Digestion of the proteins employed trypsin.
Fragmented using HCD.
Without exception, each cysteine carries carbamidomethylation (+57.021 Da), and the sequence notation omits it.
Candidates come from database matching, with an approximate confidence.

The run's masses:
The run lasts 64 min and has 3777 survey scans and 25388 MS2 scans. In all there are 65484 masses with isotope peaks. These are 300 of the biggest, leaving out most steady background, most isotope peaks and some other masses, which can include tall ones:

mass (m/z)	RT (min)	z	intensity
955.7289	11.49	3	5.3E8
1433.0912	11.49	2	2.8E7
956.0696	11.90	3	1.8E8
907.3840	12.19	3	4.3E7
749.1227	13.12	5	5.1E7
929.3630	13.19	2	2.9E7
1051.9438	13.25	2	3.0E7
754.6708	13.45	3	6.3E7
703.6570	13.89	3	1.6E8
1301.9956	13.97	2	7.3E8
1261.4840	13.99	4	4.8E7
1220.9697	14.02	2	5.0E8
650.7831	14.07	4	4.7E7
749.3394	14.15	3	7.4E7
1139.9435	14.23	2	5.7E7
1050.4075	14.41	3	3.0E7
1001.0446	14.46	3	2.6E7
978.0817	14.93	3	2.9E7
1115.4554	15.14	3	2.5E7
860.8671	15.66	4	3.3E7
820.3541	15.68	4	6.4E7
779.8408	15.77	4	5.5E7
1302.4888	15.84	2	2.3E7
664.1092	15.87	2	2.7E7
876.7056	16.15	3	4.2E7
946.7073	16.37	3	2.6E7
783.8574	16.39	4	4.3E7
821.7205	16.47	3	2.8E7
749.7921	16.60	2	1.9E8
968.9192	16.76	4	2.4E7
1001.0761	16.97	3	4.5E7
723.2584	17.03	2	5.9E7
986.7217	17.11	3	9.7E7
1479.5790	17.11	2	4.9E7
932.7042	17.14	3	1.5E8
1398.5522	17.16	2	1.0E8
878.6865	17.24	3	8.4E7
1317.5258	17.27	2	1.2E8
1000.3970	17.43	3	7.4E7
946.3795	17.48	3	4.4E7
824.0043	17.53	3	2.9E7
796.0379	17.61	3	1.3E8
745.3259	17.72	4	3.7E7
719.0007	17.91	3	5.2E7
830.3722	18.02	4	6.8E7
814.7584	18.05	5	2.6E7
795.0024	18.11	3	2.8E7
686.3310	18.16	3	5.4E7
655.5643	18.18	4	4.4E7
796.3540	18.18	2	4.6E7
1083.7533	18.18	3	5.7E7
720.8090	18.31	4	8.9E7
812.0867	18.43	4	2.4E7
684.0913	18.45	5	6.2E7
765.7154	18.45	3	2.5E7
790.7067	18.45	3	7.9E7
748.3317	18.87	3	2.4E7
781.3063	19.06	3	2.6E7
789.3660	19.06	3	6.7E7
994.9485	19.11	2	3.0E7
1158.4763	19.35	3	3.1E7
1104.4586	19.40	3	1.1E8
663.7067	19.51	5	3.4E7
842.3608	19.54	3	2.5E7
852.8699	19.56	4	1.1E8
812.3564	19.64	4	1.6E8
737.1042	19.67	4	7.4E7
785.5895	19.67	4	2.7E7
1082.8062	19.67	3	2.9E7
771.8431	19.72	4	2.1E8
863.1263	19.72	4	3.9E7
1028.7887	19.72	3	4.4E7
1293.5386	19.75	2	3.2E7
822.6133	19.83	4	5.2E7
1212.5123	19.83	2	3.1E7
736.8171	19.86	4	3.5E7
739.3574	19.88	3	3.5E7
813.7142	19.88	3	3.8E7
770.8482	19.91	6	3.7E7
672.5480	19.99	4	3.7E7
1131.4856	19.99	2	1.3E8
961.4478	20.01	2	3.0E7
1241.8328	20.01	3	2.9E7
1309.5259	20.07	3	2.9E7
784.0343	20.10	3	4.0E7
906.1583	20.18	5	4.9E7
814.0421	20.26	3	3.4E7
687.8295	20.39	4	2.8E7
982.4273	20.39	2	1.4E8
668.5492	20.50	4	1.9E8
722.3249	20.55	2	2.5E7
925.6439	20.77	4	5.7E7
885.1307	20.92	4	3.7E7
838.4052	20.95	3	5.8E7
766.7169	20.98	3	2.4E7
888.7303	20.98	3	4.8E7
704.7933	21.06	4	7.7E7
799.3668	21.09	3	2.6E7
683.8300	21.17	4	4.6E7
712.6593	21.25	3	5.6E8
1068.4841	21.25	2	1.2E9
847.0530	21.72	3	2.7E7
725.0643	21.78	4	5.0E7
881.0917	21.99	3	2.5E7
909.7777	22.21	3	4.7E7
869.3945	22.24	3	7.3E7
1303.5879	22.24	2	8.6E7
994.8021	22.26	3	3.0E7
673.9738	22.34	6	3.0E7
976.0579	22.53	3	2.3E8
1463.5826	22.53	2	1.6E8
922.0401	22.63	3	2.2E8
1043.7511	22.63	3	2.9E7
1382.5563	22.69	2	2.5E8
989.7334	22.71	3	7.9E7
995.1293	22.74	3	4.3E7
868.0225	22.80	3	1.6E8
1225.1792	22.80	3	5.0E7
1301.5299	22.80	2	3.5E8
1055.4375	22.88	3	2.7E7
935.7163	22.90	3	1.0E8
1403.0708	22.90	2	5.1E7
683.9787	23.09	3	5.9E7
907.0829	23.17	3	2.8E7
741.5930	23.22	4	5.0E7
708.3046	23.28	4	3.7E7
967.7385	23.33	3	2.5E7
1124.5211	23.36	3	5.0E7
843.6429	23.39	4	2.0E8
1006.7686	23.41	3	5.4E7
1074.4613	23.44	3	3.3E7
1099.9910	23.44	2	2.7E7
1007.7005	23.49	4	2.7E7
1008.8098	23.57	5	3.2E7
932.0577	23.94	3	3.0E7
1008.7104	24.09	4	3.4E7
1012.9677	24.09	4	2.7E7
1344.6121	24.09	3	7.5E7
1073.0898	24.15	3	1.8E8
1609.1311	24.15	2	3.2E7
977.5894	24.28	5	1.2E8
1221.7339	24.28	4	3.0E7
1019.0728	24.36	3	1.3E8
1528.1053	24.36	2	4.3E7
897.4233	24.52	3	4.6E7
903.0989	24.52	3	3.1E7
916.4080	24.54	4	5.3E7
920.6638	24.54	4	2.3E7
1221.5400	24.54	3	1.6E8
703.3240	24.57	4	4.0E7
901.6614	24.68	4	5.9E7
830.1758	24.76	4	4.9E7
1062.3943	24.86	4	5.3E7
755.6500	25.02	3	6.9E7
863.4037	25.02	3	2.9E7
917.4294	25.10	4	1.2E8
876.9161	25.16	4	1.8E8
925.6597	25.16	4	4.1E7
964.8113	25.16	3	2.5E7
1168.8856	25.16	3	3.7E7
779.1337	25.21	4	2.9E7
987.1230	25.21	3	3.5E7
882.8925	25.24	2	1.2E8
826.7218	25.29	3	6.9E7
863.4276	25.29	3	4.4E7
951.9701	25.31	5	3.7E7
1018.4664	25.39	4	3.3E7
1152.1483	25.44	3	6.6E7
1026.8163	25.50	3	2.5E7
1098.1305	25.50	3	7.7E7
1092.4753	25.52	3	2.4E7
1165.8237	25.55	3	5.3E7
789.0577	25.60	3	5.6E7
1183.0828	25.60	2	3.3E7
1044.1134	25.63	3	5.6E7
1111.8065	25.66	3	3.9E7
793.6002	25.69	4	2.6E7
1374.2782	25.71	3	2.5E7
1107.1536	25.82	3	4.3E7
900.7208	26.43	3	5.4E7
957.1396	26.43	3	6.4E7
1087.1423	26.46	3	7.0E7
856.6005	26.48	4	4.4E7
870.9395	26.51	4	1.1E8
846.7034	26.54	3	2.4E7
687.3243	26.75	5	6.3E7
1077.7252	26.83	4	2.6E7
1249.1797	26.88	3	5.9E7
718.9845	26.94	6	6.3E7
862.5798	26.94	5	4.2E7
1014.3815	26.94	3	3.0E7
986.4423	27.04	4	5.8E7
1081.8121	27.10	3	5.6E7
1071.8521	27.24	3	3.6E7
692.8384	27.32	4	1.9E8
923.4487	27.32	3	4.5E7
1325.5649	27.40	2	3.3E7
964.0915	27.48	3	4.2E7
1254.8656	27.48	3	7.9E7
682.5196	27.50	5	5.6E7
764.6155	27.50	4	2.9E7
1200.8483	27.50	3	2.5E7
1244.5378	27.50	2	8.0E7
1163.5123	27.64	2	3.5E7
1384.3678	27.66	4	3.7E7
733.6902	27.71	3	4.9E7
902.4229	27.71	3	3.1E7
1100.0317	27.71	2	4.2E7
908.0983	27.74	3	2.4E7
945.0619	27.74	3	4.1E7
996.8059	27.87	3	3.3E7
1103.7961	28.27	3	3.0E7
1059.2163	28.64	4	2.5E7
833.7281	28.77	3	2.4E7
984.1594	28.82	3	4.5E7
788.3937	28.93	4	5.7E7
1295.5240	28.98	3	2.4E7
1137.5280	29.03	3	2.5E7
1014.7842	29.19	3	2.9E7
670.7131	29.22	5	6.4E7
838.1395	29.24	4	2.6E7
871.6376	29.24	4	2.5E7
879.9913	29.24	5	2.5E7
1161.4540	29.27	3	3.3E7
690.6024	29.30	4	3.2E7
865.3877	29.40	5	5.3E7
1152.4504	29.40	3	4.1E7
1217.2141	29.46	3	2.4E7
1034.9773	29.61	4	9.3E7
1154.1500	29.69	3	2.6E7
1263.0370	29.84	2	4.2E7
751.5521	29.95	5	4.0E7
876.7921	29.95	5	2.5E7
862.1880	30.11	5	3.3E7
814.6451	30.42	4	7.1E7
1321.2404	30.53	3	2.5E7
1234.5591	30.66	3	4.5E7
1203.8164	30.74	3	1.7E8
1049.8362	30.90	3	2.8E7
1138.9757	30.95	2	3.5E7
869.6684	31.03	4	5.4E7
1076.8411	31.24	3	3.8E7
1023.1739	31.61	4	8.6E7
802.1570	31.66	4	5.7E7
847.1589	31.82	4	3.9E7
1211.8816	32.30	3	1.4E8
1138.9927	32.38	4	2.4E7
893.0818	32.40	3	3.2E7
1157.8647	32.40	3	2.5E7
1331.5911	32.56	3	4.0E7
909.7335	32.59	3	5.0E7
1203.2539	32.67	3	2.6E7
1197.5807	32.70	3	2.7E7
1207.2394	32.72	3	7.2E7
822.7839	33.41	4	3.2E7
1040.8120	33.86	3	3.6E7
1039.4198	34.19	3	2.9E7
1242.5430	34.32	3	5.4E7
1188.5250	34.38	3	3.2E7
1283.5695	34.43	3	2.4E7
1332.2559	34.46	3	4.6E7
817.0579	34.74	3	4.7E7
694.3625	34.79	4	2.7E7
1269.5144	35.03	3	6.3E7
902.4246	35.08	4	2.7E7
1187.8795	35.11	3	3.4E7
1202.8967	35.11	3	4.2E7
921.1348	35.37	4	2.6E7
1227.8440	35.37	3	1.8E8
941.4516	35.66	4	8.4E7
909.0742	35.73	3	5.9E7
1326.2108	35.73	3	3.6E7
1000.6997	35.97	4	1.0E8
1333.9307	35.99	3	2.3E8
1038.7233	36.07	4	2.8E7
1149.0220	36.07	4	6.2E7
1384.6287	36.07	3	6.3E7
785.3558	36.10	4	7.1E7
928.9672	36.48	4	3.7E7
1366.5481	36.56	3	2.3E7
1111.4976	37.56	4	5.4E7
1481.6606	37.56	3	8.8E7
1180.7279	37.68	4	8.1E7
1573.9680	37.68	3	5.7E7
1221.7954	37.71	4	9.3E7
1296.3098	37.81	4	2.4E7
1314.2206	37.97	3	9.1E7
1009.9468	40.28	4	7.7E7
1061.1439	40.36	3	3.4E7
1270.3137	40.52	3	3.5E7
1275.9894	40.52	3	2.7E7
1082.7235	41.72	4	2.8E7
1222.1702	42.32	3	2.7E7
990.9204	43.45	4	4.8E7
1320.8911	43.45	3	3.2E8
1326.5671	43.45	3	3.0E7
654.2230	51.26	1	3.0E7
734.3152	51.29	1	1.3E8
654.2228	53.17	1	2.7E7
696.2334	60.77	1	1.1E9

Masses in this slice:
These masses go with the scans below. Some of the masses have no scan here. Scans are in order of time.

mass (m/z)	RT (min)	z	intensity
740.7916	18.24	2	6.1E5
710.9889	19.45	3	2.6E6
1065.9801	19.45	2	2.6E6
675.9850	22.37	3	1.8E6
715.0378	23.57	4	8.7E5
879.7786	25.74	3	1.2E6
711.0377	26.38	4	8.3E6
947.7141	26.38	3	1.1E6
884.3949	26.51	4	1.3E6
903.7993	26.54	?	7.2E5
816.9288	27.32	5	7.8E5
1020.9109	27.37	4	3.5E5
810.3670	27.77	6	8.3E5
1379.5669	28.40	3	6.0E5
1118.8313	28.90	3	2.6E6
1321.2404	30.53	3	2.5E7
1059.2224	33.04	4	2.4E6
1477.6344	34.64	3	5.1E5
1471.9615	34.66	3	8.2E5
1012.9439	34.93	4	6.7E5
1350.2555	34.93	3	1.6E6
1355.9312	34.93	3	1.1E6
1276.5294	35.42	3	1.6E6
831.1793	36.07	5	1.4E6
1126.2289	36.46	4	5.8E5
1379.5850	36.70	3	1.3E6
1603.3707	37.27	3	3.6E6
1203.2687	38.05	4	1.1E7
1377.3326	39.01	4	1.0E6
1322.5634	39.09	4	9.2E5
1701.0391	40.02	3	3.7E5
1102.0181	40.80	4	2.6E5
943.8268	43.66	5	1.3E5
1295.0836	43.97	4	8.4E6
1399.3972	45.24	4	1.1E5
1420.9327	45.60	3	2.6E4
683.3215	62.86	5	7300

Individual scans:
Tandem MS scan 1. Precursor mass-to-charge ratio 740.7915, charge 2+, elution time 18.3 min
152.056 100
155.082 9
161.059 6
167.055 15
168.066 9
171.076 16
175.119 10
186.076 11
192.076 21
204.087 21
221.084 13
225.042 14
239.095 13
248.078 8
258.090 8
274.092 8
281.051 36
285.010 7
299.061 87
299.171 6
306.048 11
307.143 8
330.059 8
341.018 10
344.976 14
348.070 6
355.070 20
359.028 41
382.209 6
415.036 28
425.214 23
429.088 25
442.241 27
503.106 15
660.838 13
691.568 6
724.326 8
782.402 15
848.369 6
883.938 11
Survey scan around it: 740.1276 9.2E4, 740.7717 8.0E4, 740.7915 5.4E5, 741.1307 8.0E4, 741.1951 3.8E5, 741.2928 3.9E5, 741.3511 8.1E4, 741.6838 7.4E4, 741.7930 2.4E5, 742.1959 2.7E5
Peak identities:
ion	m/z
b2+	258.090
y2+	307.143
y7+	848.369
Candidate: PCSQCPSGYHCK 45%

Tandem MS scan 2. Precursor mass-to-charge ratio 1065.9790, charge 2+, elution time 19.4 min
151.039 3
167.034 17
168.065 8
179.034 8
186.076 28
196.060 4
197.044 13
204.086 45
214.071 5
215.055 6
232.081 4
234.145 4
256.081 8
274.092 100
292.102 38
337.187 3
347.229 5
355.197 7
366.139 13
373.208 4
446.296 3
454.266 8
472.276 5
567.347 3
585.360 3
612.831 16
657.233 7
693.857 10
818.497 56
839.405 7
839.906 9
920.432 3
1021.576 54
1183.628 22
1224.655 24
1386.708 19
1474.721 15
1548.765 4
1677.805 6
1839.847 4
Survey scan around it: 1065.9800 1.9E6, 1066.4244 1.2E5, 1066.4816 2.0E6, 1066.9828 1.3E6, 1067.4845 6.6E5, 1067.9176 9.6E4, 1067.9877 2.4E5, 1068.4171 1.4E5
Peak identities:
ion	m/z
oxonium HexNAc-2H2O	168.065
oxonium HexNAc-H2O	186.076
oxonium HexNAc	204.086
y2+	234.145
oxonium NeuAc-H2O	274.092
oxonium NeuAc	292.102
y3+	347.229
b4-H2O+	355.197
oxonium HexHexNAc	366.139
b4+	373.208
y4+	446.296
b5-H2O+	454.266
b5+	472.276
b6-H2O+	567.347
b6+	585.360
oxonium HexHexNAcNeuAc	657.233
Y0+	818.497
Y1+	1021.576
Candidate: VATTVISK with O-linked sugar of composition HexNAc2Hex2NeuAc2 (+1312.455 Da); the site is not settled 90%

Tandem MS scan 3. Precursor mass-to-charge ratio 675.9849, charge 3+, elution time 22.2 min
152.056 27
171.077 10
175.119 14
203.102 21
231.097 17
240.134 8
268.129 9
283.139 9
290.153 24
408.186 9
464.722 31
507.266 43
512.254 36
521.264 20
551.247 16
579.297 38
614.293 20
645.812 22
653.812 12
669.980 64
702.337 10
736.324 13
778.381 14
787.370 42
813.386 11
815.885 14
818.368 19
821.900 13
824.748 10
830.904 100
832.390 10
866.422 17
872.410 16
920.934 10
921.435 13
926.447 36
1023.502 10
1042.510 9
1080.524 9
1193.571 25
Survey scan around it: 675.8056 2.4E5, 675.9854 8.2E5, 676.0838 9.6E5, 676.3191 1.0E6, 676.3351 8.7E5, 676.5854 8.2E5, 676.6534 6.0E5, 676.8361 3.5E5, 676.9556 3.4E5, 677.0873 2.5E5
Peak identities:
ion	m/z
int(P[Oxidation]G)	171.077
y1+	175.119
int(GPP[Oxidation])	268.129
b3+	283.139
y5++	290.153
y9++	512.254
int(PP[Oxidation]GP[Oxidation]P[Oxidation]G)	551.247
y5+	579.297
y18+++	614.293
y12++	645.812
precursor-H2O+++	669.980
b8+	736.324
y15++	787.370
y16++	815.885
y17++	872.410
y18++	920.934
y18++ 13C	921.435
y8+	926.447
y9+	1023.502
y10+	1080.524
y11+	1193.571
Candidate: QGPP[Oxidation]GP[Oxidation]P[Oxidation]GPP[Oxidation]GPP[Oxidation]SFP[Oxidation]GPHR 55% or QGPP[Oxidation]GPP[Oxidation]GP[Oxidation]P[Oxidation]GPP[Oxidation]SFP[Oxidation]GPHR 15%

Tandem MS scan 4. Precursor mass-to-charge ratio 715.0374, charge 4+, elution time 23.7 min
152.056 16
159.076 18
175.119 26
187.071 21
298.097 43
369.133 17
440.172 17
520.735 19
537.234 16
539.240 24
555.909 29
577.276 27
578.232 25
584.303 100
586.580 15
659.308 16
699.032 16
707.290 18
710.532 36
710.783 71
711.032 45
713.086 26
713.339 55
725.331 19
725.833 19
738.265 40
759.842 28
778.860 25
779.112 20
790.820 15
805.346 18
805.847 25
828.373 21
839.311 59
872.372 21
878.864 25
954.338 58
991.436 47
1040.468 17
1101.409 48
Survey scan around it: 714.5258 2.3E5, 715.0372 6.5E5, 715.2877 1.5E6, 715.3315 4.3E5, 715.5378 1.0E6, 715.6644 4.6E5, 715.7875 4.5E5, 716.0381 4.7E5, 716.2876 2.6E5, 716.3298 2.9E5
Peak identities:
ion	m/z
int(GT)	159.076
y1+	175.119
b2+	298.097
b3+	369.133
b4+	440.172
b14+++	537.234
b5+	539.240
y4+	578.232
b12-H2O++	659.308
precursor-CH4SO++++	699.032
b18+++	707.290
precursor-H2O++++	710.532
precursor-NH3++++	710.783
precursor-NH3++++ 13C	711.032
b13++	725.331
b13++ 13C	725.833
y5+	738.265
b14++	805.346
b14++ 13C	805.847
y6+	839.311
b15++	878.864
y7+	954.338
y8+	1101.409
Candidate: CHAAVKPGTYYSNCM[Oxidation]FDTCNCER 99%

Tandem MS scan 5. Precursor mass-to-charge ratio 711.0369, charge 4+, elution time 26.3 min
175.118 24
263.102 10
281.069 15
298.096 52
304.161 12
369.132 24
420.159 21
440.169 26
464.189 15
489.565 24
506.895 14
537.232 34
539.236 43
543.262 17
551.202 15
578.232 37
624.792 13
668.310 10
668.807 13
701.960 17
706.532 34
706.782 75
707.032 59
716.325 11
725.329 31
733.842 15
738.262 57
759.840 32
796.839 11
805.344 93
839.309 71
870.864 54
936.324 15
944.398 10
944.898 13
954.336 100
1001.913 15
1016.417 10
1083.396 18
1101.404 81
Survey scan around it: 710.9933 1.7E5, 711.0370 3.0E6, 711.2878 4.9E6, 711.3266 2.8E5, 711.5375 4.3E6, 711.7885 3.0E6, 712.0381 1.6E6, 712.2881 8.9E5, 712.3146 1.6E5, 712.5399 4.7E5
Against scan 4, this peptide measures about 16.00 Da lighter. The peaks in common include scan 4's b14++, b14+++, y1+, y4+, y5+, y6+, y7+ and y8+. Moved by the same mass, divided by the ion's charge: that scan's b15++ to 870.864, b18+++ to 701.960.
Peak identities:
ion	m/z
y1+	175.118
int(FD)	263.102
b2+	298.096
y2+	304.161
b3+	369.132
y6++	420.159
b4+	440.169
y3+	464.189
b14+++	537.232
b5+	539.236
b10++	543.262
y8++	551.202
y4+	578.232
b11++	624.792
b12++	668.310
b12++ 13C	668.807
b18+++	701.960
precursor-H2O++++	706.532
precursor-NH3++++	706.782
precursor-NH3++++ 13C	707.032
b13-H2O++	716.325
b13++	725.329
y5+	738.262
b14++	805.344
y6+	839.309
b15++	870.864
y7-H2O+	936.324
b16++	944.398
b16++ 13C	944.898
y7+	954.336
b17++	1001.913
y8-H2O+	1083.396
y8+	1101.404
Candidate: CHAAVKPGTYYSNCMFDTCNCER 99%

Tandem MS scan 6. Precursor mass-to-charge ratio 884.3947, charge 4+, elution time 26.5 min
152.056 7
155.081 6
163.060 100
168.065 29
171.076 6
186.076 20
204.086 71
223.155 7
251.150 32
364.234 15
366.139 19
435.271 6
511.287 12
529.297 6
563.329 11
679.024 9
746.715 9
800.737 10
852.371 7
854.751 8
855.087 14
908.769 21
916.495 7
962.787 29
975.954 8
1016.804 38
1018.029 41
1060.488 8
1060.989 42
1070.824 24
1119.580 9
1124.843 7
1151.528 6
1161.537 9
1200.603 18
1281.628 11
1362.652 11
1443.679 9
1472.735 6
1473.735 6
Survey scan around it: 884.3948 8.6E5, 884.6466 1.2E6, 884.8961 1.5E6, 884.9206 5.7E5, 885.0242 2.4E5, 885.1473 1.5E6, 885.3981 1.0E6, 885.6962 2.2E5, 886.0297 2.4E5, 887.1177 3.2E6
Peak identities:
ion	m/z
oxonium HexNAc-2H2O	168.065
oxonium HexNAc-H2O	186.076
oxonium HexNAc	204.086
a2+	223.155
b2+	251.150
b3+	364.234
oxonium HexHexNAc	366.139
b4+	435.271
b5+	563.329
Y1+++	679.024
Y2+++	746.715
Y3+++	800.737
Y4+++	854.751
Y4+++ 13C	855.087
Y5+++	908.769
Y0++	916.495
Y1++	1018.029
Y2++	1119.580
Y3++	1200.603
Y4++	1281.628
Y5++	1362.652
Candidate: LHIAQPEN[Glycan:HexNAc2Hex8]NTHVALFK 90%

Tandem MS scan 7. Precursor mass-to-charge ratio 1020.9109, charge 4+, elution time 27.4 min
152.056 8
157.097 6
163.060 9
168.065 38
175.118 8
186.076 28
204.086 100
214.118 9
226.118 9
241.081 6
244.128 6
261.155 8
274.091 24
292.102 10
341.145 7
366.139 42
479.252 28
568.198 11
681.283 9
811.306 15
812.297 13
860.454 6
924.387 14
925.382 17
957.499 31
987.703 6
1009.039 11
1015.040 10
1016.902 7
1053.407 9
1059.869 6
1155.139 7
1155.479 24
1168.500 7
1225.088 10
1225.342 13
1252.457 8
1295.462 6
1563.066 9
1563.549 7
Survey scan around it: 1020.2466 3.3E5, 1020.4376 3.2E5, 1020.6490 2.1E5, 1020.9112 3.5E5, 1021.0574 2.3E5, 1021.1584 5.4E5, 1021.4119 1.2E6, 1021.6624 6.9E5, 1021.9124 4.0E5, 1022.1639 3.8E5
Peak identities:
ion	m/z
int(PGA)	226.118
y2-NH3+	244.128
y2+	261.155
b6++	341.145
y9++	479.252
b5+	568.198
b6+	681.283
y8+	860.454
y9+	957.499
b9+	1053.407
b22++	1295.462
Candidate: DDEAHLQEDQGEEECFHDCSASFEEEPGADKVENK 60%

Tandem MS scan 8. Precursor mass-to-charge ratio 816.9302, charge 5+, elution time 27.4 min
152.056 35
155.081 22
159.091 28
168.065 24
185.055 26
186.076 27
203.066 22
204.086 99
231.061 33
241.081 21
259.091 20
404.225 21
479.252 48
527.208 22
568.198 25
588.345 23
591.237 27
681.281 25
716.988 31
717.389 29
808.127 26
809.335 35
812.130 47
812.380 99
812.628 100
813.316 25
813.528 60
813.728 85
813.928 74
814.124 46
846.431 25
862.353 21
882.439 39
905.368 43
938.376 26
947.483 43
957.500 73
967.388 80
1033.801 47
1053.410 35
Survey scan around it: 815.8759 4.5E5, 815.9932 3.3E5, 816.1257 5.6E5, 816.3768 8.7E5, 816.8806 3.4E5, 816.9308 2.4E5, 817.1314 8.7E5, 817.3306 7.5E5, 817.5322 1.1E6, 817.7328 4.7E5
Peak identities:
ion	m/z
a2+	203.066
b2+	231.061
y9++	479.252
b9++	527.208
b5+	568.198
b10++	591.237
b6+	681.281
b7+	809.335
b14++	813.316
precursor-NH3^5	813.528
precursor-NH3^5 13C	813.728
precursor-NH3^5 13C2	813.928
precursor-NH3^5 13C3	814.124
y22+++	862.353
y23+++	905.368
b8+	938.376
y9+	957.500
y25+++	967.388
b9+	1053.410
Candidate: DDEAHLQEDQGEEECFHDCSASFEEEPGADKVENK 90%

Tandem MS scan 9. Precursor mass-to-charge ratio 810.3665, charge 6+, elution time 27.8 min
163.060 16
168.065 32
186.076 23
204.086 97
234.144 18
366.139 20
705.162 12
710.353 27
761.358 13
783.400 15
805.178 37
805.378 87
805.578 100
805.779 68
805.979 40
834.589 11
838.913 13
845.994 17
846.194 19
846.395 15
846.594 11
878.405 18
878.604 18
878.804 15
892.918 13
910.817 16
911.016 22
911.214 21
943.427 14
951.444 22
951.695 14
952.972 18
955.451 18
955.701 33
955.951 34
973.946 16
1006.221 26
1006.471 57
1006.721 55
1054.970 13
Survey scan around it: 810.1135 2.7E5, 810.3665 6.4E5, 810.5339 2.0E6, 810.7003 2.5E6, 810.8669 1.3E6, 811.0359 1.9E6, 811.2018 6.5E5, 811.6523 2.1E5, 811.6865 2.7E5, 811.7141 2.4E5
Peak identities: none made
Candidate: unassigned

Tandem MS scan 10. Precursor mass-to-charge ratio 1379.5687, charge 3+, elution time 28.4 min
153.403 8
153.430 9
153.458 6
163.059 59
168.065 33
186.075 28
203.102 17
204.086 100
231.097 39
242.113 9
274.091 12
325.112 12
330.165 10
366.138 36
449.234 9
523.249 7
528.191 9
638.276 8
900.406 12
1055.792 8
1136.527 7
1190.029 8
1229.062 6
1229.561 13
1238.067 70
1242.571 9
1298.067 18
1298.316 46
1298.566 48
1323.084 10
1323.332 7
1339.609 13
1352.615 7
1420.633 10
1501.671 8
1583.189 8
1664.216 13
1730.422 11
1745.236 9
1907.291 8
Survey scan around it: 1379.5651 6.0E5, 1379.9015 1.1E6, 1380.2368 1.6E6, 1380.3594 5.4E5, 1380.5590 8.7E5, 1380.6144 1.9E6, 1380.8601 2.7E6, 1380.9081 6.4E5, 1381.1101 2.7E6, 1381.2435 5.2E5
Peak identities: none made
Candidate: not identified

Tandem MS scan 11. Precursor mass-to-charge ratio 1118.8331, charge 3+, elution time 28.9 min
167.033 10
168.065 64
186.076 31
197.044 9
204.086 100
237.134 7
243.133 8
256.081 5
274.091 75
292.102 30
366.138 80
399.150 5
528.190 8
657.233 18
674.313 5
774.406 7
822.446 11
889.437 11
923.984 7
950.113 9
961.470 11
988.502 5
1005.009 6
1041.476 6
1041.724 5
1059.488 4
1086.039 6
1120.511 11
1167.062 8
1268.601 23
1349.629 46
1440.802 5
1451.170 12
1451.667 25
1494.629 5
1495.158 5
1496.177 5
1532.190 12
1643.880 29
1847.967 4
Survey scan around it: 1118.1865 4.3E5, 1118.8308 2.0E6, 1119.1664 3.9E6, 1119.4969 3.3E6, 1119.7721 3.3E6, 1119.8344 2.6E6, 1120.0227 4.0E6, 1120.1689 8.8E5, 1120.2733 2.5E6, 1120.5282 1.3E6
Peak identities: none made
Candidate: no reliable match

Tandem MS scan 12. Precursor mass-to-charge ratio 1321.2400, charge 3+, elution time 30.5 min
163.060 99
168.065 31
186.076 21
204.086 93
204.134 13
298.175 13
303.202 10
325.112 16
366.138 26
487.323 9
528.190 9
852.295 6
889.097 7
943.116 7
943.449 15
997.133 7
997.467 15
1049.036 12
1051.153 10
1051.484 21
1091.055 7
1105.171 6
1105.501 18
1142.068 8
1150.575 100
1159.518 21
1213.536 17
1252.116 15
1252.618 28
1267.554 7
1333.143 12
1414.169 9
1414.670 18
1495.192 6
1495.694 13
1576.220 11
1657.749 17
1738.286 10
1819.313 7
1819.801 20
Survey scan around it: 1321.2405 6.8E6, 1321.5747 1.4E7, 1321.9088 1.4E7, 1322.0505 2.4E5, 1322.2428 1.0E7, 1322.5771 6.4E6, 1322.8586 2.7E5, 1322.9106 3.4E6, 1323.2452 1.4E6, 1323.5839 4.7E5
Peak identities:
ion	m/z
oxonium HexNAc-2H2O	168.065
oxonium HexNAc-H2O	186.076
oxonium HexNAc	204.086
y2+	204.134
b3-H2O+	298.175
y3+	303.202
oxonium HexHexNAc	366.138
y5+	487.323
oxonium Hex2HexNAc	528.190
Y3+++	889.097
Y4+++	943.116
Y4+++ 13C	943.449
Y5+++	997.133
Y5+++ 13C	997.467
Y0++	1049.036
Y1++	1150.575
b10+	1159.518
Y2++	1252.116
Y2++ 13C	1252.618
Y3++	1333.143
Y4++	1414.169
Y4++ 13C	1414.670
Y5++	1495.192
Y5++ 13C	1495.694
Candidate: TTLVDNNTWNNSHIALVGK, carrying an N-glycan of composition HexNAc2Hex9 (+1864.634 Da) at an undetermined site 90%

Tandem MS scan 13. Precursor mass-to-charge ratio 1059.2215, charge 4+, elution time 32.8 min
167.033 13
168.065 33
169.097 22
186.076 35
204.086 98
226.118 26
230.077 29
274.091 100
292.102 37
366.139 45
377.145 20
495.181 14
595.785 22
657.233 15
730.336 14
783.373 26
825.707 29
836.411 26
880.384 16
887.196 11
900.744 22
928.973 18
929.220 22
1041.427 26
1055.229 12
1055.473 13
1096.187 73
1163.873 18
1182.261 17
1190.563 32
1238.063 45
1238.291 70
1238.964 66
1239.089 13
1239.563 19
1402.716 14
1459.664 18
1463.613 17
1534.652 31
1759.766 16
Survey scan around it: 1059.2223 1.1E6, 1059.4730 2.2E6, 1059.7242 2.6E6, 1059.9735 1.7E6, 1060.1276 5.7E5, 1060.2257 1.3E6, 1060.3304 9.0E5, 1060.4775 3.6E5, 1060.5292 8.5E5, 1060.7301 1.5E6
Peak identities:
ion	m/z
b2+	230.077
b3+	377.145
y23+++	825.707
b15++	880.384
y25+++	900.744
y23++	1238.063
b12+	1463.613
b13+	1534.652
b15+	1759.766
Candidate: DNFVQNDFRDPDAPQPCGTTEPTTSSSLCGIDHEALNK 60%

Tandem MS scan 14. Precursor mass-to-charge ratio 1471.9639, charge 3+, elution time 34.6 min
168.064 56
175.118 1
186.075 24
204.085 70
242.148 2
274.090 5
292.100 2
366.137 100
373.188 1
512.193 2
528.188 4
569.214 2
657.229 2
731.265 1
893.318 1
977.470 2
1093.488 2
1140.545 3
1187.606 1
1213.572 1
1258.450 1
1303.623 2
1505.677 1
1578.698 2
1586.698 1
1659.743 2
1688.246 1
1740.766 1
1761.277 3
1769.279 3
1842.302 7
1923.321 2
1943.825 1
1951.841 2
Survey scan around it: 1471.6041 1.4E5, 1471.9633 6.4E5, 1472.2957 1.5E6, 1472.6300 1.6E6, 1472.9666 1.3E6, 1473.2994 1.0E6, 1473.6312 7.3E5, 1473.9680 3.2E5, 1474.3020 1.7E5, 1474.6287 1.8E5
Peak identities:
ion	m/z
oxonium HexNAc-2H2O	168.064
y1+	175.118
oxonium HexNAc-H2O	186.075
oxonium HexNAc	204.085
b2+	242.148
oxonium HexHexNAc	366.137
b3+	373.188
oxonium HexHexNAcFuc	512.193
oxonium Hex2HexNAc	528.188
b9+	977.470
Y1++	1140.545
b11+	1187.606
Y1+Fuc++	1213.572
Candidate: IQMLSFAGEPLPQNSSMAR with an N-glycan of about 2337 Da, composition not settled 90%

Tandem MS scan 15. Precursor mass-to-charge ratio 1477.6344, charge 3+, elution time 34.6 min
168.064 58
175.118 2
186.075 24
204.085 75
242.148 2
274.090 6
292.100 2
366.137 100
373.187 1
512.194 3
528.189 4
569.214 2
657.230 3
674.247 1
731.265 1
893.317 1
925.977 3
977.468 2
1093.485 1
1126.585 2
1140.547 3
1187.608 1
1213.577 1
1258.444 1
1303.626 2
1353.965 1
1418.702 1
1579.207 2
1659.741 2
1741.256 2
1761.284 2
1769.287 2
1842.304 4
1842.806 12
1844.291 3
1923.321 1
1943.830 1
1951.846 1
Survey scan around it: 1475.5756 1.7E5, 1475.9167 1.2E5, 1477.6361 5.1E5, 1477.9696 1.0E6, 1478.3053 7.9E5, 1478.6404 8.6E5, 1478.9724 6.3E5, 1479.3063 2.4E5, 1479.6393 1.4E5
Peak identities: none made
Candidate: none found

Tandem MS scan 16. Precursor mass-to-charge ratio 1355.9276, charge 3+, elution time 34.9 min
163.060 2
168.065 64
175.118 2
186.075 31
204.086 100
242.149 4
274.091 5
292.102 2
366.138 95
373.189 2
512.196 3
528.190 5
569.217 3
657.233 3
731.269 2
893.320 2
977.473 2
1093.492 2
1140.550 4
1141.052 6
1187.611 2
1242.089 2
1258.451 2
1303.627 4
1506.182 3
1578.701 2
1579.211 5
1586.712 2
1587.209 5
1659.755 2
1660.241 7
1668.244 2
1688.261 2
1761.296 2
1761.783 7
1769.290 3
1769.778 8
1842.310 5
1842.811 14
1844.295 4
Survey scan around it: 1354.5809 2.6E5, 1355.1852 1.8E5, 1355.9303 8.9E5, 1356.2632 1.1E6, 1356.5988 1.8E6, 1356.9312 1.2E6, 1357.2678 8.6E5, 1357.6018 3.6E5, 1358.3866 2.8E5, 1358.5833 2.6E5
Peak identities:
ion	m/z
oxonium HexNAc-2H2O	168.065
y1+	175.118
oxonium HexNAc-H2O	186.075
oxonium HexNAc	204.086
b2+	242.149
oxonium HexHexNAc	366.138
b3+	373.189
oxonium Hex2HexNAc	528.190
b9+	977.473
Y1++	1140.550
Y1++ 13C	1141.052
b11+	1187.611
Y2++	1242.089
Candidate: IQMLSFAGEPLPQNSSMAR carrying about 1988 Da of N-glycan of unsettled composition, taking the precursor as the M+1 isotope peak 90%

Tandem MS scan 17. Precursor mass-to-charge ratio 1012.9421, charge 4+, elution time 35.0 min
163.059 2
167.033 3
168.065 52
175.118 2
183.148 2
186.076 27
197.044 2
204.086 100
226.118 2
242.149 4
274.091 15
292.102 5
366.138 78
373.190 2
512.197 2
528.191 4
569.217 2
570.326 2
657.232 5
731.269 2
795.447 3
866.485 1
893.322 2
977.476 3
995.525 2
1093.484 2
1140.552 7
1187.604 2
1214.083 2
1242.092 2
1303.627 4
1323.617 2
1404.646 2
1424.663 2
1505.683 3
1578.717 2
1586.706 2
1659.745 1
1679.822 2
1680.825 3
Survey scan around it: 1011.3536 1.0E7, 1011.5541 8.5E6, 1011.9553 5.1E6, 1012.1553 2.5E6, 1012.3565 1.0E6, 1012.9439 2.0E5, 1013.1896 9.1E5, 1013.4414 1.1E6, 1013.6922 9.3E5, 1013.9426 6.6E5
Peak identities:
ion	m/z
oxonium HexNAc-2H2O	168.065
y1+	175.118
oxonium HexNAc-H2O	186.076
oxonium HexNAc	204.086
int(PQ)	226.118
b2+	242.149
oxonium HexHexNAc	366.138
b3+	373.190
oxonium HexHexNAcFuc	512.197
oxonium Hex2HexNAc	528.191
b9+	977.476
Y1++	1140.552
b11+	1187.604
Y2++	1242.092
Candidate: IQMLSFAGEPLPQNSSMAR carrying about 1972 Da of N-glycan of unsettled composition 90%

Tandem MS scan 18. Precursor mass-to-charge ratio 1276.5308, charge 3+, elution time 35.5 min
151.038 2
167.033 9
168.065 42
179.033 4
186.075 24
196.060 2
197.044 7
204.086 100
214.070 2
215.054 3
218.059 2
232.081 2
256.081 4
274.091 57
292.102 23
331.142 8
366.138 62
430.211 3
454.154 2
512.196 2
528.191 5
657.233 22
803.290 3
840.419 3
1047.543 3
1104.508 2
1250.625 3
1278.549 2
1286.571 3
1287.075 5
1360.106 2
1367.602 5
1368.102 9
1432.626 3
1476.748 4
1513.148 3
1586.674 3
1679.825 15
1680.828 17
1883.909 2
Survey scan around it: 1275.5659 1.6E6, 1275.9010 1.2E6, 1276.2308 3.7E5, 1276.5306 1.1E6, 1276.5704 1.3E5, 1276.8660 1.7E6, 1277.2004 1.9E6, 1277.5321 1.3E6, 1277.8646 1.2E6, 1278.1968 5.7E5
Peak identities:
ion	m/z
oxonium HexNAc-2H2O	168.065
oxonium HexNAc-H2O	186.075
oxonium HexNAc	204.086
b2+	218.059
oxonium NeuAc-H2O	274.091
oxonium NeuAc	292.102
b3+	331.142
oxonium HexHexNAc	366.138
b4+	430.211
oxonium HexHexNAcFuc	512.196
oxonium Hex2HexNAc	528.191
oxonium HexHexNAcNeuAc	657.233
Y1++	840.419
y9+	1047.543
Y0+	1476.748
Y1+	1679.825
Y1+ 13C	1680.828
Candidate: CGLVPVLAENYN[Glycan:HexNAc4Hex5Fuc1NeuAc2]K 90%

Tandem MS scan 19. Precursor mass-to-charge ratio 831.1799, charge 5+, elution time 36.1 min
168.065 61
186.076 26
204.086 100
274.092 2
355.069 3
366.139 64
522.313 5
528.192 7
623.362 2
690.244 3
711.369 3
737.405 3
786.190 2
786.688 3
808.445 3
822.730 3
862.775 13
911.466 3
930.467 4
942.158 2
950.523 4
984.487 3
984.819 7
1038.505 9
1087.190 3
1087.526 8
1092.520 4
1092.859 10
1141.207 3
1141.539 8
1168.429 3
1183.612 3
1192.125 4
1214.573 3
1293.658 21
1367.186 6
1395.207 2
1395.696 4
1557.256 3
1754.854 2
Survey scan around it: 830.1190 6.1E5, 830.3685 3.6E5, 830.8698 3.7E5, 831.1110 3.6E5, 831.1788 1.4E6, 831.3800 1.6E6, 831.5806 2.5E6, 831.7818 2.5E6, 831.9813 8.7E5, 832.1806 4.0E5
Peak identities: none made
Candidate: no peptide assigned

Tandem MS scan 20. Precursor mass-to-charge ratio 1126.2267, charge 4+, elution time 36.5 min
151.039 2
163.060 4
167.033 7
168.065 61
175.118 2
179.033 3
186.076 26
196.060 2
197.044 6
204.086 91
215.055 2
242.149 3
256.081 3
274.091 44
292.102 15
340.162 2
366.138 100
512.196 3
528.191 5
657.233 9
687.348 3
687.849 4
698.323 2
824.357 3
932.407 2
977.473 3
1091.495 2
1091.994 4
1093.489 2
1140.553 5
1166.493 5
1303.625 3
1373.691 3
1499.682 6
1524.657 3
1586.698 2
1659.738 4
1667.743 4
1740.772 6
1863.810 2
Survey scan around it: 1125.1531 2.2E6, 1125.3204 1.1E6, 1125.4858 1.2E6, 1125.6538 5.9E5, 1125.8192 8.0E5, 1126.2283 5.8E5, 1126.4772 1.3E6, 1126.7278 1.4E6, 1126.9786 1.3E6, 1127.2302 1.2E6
Peak identities: none made
Candidate: unassigned

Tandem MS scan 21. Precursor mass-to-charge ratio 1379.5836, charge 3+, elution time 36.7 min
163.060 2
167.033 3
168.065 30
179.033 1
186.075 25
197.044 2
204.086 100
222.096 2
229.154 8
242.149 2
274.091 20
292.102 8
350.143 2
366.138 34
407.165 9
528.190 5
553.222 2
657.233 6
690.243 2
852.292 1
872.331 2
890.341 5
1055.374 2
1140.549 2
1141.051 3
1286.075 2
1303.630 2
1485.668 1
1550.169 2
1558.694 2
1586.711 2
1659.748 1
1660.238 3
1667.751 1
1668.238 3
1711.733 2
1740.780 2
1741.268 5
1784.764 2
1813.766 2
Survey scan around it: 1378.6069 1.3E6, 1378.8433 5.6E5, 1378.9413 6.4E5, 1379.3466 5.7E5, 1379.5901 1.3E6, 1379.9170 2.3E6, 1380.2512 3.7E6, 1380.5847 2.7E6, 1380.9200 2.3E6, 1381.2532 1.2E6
Peak identities: none made
Candidate: unknown

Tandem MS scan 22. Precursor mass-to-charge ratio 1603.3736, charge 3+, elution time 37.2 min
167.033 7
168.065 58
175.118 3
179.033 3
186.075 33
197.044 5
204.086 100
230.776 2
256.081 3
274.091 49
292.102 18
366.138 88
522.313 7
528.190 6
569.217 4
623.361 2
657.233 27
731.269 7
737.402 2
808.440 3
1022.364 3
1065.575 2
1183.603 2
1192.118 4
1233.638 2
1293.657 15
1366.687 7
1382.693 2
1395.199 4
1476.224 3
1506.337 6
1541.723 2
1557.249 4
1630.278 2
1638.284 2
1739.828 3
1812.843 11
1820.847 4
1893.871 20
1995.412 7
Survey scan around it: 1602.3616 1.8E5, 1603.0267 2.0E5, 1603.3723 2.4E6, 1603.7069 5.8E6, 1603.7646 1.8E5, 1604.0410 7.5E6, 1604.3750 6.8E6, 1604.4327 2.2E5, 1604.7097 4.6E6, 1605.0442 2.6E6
Peak identities:
ion	m/z
oxonium HexNAc-2H2O	168.065
y1+	175.118
oxonium HexNAc-H2O	186.075
oxonium HexNAc	204.086
oxonium NeuAc-H2O	274.091
oxonium NeuAc	292.102
oxonium HexHexNAc	366.138
y4+	522.313
oxonium Hex2HexNAc	528.190
y5+	623.361
oxonium HexHexNAcNeuAc	657.233
y6+	737.402
y7+	808.440
y10+	1065.575
Y0++	1192.118
Y1++	1293.657
Y1+Fuc++	1366.687
Y2++	1395.199
Y3++	1476.224
Y4++	1557.249
Y5++	1638.284
Candidate: LGLSFNSISAVDN[Glycan:HexNAc5Hex6Fuc1NeuAc1]GSLANTPHLR 90%

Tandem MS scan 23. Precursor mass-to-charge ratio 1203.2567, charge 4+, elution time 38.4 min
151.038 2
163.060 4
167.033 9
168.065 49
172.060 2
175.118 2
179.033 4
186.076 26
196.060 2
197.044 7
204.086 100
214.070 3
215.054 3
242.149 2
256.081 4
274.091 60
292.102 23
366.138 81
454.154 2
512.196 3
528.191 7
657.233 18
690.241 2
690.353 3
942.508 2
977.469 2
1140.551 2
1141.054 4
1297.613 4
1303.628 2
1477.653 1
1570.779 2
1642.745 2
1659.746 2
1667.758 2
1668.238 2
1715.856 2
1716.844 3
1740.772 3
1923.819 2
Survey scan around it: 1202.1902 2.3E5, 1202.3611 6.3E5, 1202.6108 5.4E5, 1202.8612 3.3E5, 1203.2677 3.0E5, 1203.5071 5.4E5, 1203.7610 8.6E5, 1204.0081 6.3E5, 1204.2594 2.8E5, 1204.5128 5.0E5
Peak identities: none made
Candidate: no peptide assigned

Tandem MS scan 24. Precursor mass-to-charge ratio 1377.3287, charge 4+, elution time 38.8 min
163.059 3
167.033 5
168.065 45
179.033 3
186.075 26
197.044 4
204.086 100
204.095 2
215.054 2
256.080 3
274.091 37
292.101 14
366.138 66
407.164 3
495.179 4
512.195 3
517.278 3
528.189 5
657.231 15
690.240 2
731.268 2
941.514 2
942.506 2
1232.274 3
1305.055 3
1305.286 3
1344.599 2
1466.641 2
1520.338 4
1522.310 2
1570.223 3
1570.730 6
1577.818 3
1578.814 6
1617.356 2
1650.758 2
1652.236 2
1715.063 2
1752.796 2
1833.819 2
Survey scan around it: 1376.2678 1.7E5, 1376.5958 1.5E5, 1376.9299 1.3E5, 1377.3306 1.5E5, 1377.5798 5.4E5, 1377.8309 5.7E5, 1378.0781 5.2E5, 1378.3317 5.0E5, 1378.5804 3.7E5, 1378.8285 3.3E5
Peak identities: none made
Candidate: unknown

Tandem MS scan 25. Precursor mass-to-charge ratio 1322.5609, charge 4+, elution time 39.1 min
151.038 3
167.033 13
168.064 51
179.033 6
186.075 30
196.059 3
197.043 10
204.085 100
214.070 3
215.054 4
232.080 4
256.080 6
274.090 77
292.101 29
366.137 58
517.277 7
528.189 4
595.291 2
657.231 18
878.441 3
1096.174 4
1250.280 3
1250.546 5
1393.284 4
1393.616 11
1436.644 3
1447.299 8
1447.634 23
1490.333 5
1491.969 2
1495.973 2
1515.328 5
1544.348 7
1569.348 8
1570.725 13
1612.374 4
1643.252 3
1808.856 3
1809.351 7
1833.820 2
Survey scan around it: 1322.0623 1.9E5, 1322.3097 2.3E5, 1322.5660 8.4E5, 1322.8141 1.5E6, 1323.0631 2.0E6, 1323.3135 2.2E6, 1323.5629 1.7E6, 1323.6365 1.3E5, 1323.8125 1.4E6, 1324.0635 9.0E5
Peak identities: none made
Candidate: no confident match

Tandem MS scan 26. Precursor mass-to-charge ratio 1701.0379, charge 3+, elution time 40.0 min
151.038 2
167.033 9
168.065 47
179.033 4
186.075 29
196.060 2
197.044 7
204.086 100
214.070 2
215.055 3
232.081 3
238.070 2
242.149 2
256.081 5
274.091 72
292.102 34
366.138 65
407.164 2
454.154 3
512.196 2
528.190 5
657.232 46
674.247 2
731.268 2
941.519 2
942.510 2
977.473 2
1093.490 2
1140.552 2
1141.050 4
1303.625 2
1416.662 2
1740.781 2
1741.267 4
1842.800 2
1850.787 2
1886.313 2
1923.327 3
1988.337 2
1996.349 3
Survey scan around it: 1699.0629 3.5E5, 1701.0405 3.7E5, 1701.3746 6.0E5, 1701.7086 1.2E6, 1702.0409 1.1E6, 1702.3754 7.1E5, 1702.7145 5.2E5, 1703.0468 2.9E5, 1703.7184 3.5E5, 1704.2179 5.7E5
Peak identities: none made
Candidate: none found

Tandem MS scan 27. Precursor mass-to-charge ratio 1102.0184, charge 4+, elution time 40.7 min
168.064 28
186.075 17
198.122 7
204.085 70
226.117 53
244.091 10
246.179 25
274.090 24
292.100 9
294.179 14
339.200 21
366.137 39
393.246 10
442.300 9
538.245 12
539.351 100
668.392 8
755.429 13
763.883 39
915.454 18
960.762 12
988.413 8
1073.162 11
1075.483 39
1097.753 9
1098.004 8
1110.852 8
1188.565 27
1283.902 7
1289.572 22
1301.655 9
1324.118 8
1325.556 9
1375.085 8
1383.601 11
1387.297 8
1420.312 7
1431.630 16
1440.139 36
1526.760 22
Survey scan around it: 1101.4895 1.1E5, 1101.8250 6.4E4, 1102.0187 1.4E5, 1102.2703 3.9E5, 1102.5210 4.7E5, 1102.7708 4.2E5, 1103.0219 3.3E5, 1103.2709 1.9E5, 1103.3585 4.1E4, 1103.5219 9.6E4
Peak identities:
ion	m/z
int(PQ-CO)	198.122
int(PQ)	226.117
b2+	244.091
y2+	246.179
int(PPV)	294.179
int(LPQ)	339.200
int(PPVV)	393.246
y4+	442.300
y9++	538.245
y5+	539.351
y6+	668.392
y7+	755.429
y13++	763.883
y8+	915.454
b29+++	1073.162
y9+	1075.483
precursor-NH3++++	1097.753
precursor-NH3++++ 13C	1098.004
b30+++	1110.852
y10+	1188.565
b34+++	1289.572
y11+	1301.655
b24-NH3++	1325.556
b25-NH3++	1375.085
b25++	1383.601
b37+++	1387.297
b38+++	1420.312
b26-NH3++	1431.630
b26++	1440.139
y13+	1526.760
Candidate: QDMGEEAEEEPQKVN[Deamidated]GEVSHVDIDVLPQIICCSEPPVVK 60%

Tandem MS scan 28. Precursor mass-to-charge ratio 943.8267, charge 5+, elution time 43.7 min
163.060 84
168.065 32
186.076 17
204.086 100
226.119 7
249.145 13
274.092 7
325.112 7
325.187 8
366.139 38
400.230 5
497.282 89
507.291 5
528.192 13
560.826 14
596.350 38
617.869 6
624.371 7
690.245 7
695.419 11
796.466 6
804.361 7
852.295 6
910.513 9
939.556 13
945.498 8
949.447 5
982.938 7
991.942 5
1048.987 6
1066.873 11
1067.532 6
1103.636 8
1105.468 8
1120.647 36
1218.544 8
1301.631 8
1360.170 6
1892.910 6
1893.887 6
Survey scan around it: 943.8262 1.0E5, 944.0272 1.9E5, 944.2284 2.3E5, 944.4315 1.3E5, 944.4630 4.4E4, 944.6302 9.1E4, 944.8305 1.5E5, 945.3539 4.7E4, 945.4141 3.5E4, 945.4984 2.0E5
Peak identities: none made
Candidate: not identified

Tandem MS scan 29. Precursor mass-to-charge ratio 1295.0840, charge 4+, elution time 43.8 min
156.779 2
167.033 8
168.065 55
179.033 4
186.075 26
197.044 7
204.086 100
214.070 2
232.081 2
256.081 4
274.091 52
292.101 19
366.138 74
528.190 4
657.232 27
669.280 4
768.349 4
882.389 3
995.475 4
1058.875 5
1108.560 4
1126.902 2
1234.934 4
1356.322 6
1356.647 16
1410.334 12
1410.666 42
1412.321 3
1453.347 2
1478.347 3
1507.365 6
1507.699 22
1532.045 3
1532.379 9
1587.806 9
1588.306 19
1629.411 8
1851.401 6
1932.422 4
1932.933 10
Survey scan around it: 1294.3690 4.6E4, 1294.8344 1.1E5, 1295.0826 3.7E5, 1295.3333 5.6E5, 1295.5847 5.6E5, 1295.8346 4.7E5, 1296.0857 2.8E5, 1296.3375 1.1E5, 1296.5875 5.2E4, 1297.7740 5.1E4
Peak identities:
ion	m/z
oxonium HexNAc-2H2O	168.065
oxonium HexNAc-H2O	186.075
oxonium HexNAc	204.086
oxonium NeuAc-H2O	274.091
oxonium NeuAc	292.101
oxonium HexHexNAc	366.138
oxonium Hex2HexNAc	528.190
oxonium HexHexNAcNeuAc	657.232
b6+	669.280
b7+	768.349
b8+	882.389
b9+	995.475
Y1+++	1058.875
b10+	1108.560
Y1++	1587.806
Y1++ 13C	1588.306
Y4++	1851.401
Y5++	1932.422
Y5++ 13C	1932.933
Candidate: ESVTDHVNLITPLEKPLQN[Glycan:HexNAc4Hex5NeuAc2]FTLCFR via the M+1 peak 90%

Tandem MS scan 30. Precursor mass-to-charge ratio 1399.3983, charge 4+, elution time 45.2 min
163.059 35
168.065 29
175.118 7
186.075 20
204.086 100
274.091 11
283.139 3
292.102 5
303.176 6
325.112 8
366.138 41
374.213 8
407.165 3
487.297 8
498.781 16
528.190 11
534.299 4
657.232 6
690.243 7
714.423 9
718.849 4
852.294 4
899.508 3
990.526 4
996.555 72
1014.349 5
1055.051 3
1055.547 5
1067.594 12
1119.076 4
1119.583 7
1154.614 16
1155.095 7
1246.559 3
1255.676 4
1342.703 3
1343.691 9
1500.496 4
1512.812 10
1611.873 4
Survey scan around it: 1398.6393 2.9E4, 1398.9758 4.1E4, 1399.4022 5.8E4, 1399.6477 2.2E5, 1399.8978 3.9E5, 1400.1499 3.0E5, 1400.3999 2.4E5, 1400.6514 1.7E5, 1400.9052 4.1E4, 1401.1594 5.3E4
Peak identities: none made
Candidate: unidentified

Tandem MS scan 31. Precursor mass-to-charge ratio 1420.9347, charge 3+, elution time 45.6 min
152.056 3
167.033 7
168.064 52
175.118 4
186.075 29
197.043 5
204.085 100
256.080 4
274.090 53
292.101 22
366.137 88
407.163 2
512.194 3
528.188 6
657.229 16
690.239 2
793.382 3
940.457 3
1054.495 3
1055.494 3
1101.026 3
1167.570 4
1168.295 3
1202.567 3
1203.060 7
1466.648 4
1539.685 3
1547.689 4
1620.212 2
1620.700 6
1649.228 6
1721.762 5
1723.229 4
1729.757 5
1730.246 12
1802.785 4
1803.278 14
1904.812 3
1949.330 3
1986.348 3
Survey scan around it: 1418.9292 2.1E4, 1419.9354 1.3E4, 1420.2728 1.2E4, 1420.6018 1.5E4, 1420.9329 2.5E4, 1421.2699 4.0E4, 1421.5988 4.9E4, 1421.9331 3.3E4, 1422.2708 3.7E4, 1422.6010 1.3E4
Peak identities:
ion	m/z
oxonium HexNAc-2H2O	168.064
y1+	175.118
oxonium HexNAc-H2O	186.075
oxonium HexNAc	204.085
oxonium NeuAc-H2O	274.090
oxonium NeuAc	292.101
oxonium HexHexNAc	366.137
oxonium HexHexNAcFuc	512.194
oxonium Hex2HexNAc	528.188
oxonium HexHexNAcNeuAc	657.229
y6+	793.382
y7+	940.457
y8+	1054.495
y8+ 13C	1055.494
Y0++	1101.026
y9+	1167.570
Y1++	1202.567
Y1++ 13C	1203.060
Candidate: ISDN[Glycan:HexNAc4Hex5Fuc1NeuAc1]NTEFLLNFNEFIDR 90%

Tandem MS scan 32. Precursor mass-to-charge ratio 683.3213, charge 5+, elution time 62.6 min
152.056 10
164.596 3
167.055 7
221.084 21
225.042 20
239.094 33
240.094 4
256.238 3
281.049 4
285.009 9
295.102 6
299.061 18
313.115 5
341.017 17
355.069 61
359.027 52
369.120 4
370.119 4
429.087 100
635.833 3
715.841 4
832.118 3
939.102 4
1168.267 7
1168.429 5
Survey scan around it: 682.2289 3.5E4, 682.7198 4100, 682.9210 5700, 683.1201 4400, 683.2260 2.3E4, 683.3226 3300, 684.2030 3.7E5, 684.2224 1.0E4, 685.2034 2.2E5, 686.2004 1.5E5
Peak identities: none made
Candidate: unknown

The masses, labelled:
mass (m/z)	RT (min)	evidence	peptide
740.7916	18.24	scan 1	PCSQCPSGYHCK (only a guess)
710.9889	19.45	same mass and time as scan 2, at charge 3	VATTVISK and O-linked sugar of composition HexNAc2Hex2NeuAc2 (+1312.455 Da), position not fixed by the fragments
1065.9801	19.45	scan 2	VATTVISK, carrying O-linked sugar of composition HexNAc2Hex2NeuAc2 (+1312.455 Da) at an undetermined site
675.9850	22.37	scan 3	QGPP[Oxidation]GP[Oxidation]P[Oxidation]GPP[Oxidation]GPP[Oxidation]SFP[Oxidation]GPHR (uncertain)
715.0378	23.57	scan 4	CHAAVKPGTYYSNCM[Oxidation]FDTCNCER
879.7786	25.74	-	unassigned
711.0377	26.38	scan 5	CHAAVKPGTYYSNCMFDTCNCER
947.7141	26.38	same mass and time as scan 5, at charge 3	CHAAVKPGTYYSNCMFDTCNCER
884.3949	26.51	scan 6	LHIAQPEN[Glycan:HexNAc2Hex8]NTHVALFK
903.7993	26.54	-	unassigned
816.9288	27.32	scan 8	DDEAHLQEDQGEEECFHDCSASFEEEPGADKVENK
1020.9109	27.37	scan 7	DDEAHLQEDQGEEECFHDCSASFEEEPGADKVENK (uncertain)
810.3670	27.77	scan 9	unassigned
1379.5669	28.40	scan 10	unassigned
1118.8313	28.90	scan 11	unassigned
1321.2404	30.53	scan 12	TTLVDNNTWNNSHIALVGK and an N-glycan of composition HexNAc2Hex9 (+1864.634 Da), position not fixed by the fragments
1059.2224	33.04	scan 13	DNFVQNDFRDPDAPQPCGTTEPTTSSSLCGIDHEALNK (uncertain)
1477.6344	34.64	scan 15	unassigned
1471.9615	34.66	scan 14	IQMLSFAGEPLPQNSSMAR plus an N-glycan near 2337 Da; its composition is open
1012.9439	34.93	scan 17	IQMLSFAGEPLPQNSSMAR with an N-glycan of about 1972 Da, composition not settled
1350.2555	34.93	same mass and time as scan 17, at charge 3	IQMLSFAGEPLPQNSSMAR carrying about 1972 Da of N-glycan of unsettled composition
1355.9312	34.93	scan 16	IQMLSFAGEPLPQNSSMAR carrying about 1988 Da of N-glycan of unsettled composition, taking the precursor as the M+1 isotope peak
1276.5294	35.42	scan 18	CGLVPVLAENYN[Glycan:HexNAc4Hex5Fuc1NeuAc2]K
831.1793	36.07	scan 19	unassigned
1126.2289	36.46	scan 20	unassigned
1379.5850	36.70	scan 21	unassigned
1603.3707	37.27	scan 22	LGLSFNSISAVDN[Glycan:HexNAc5Hex6Fuc1NeuAc1]GSLANTPHLR
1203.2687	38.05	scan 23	unassigned
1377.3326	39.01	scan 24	unassigned
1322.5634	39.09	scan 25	unassigned
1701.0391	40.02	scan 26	unassigned
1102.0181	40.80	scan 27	QDMGEEAEEEPQKVN[Deamidated]GEVSHVDIDVLPQIICCSEPPVVK (uncertain)
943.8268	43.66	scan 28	unassigned
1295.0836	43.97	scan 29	ESVTDHVNLITPLEKPLQN[Glycan:HexNAc4Hex5NeuAc2]FTLCFR via the M+1 peak
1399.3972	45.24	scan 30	unassigned
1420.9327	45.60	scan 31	ISDN[Glycan:HexNAc4Hex5Fuc1NeuAc1]NTEFLLNFNEFIDR
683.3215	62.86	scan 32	unassigned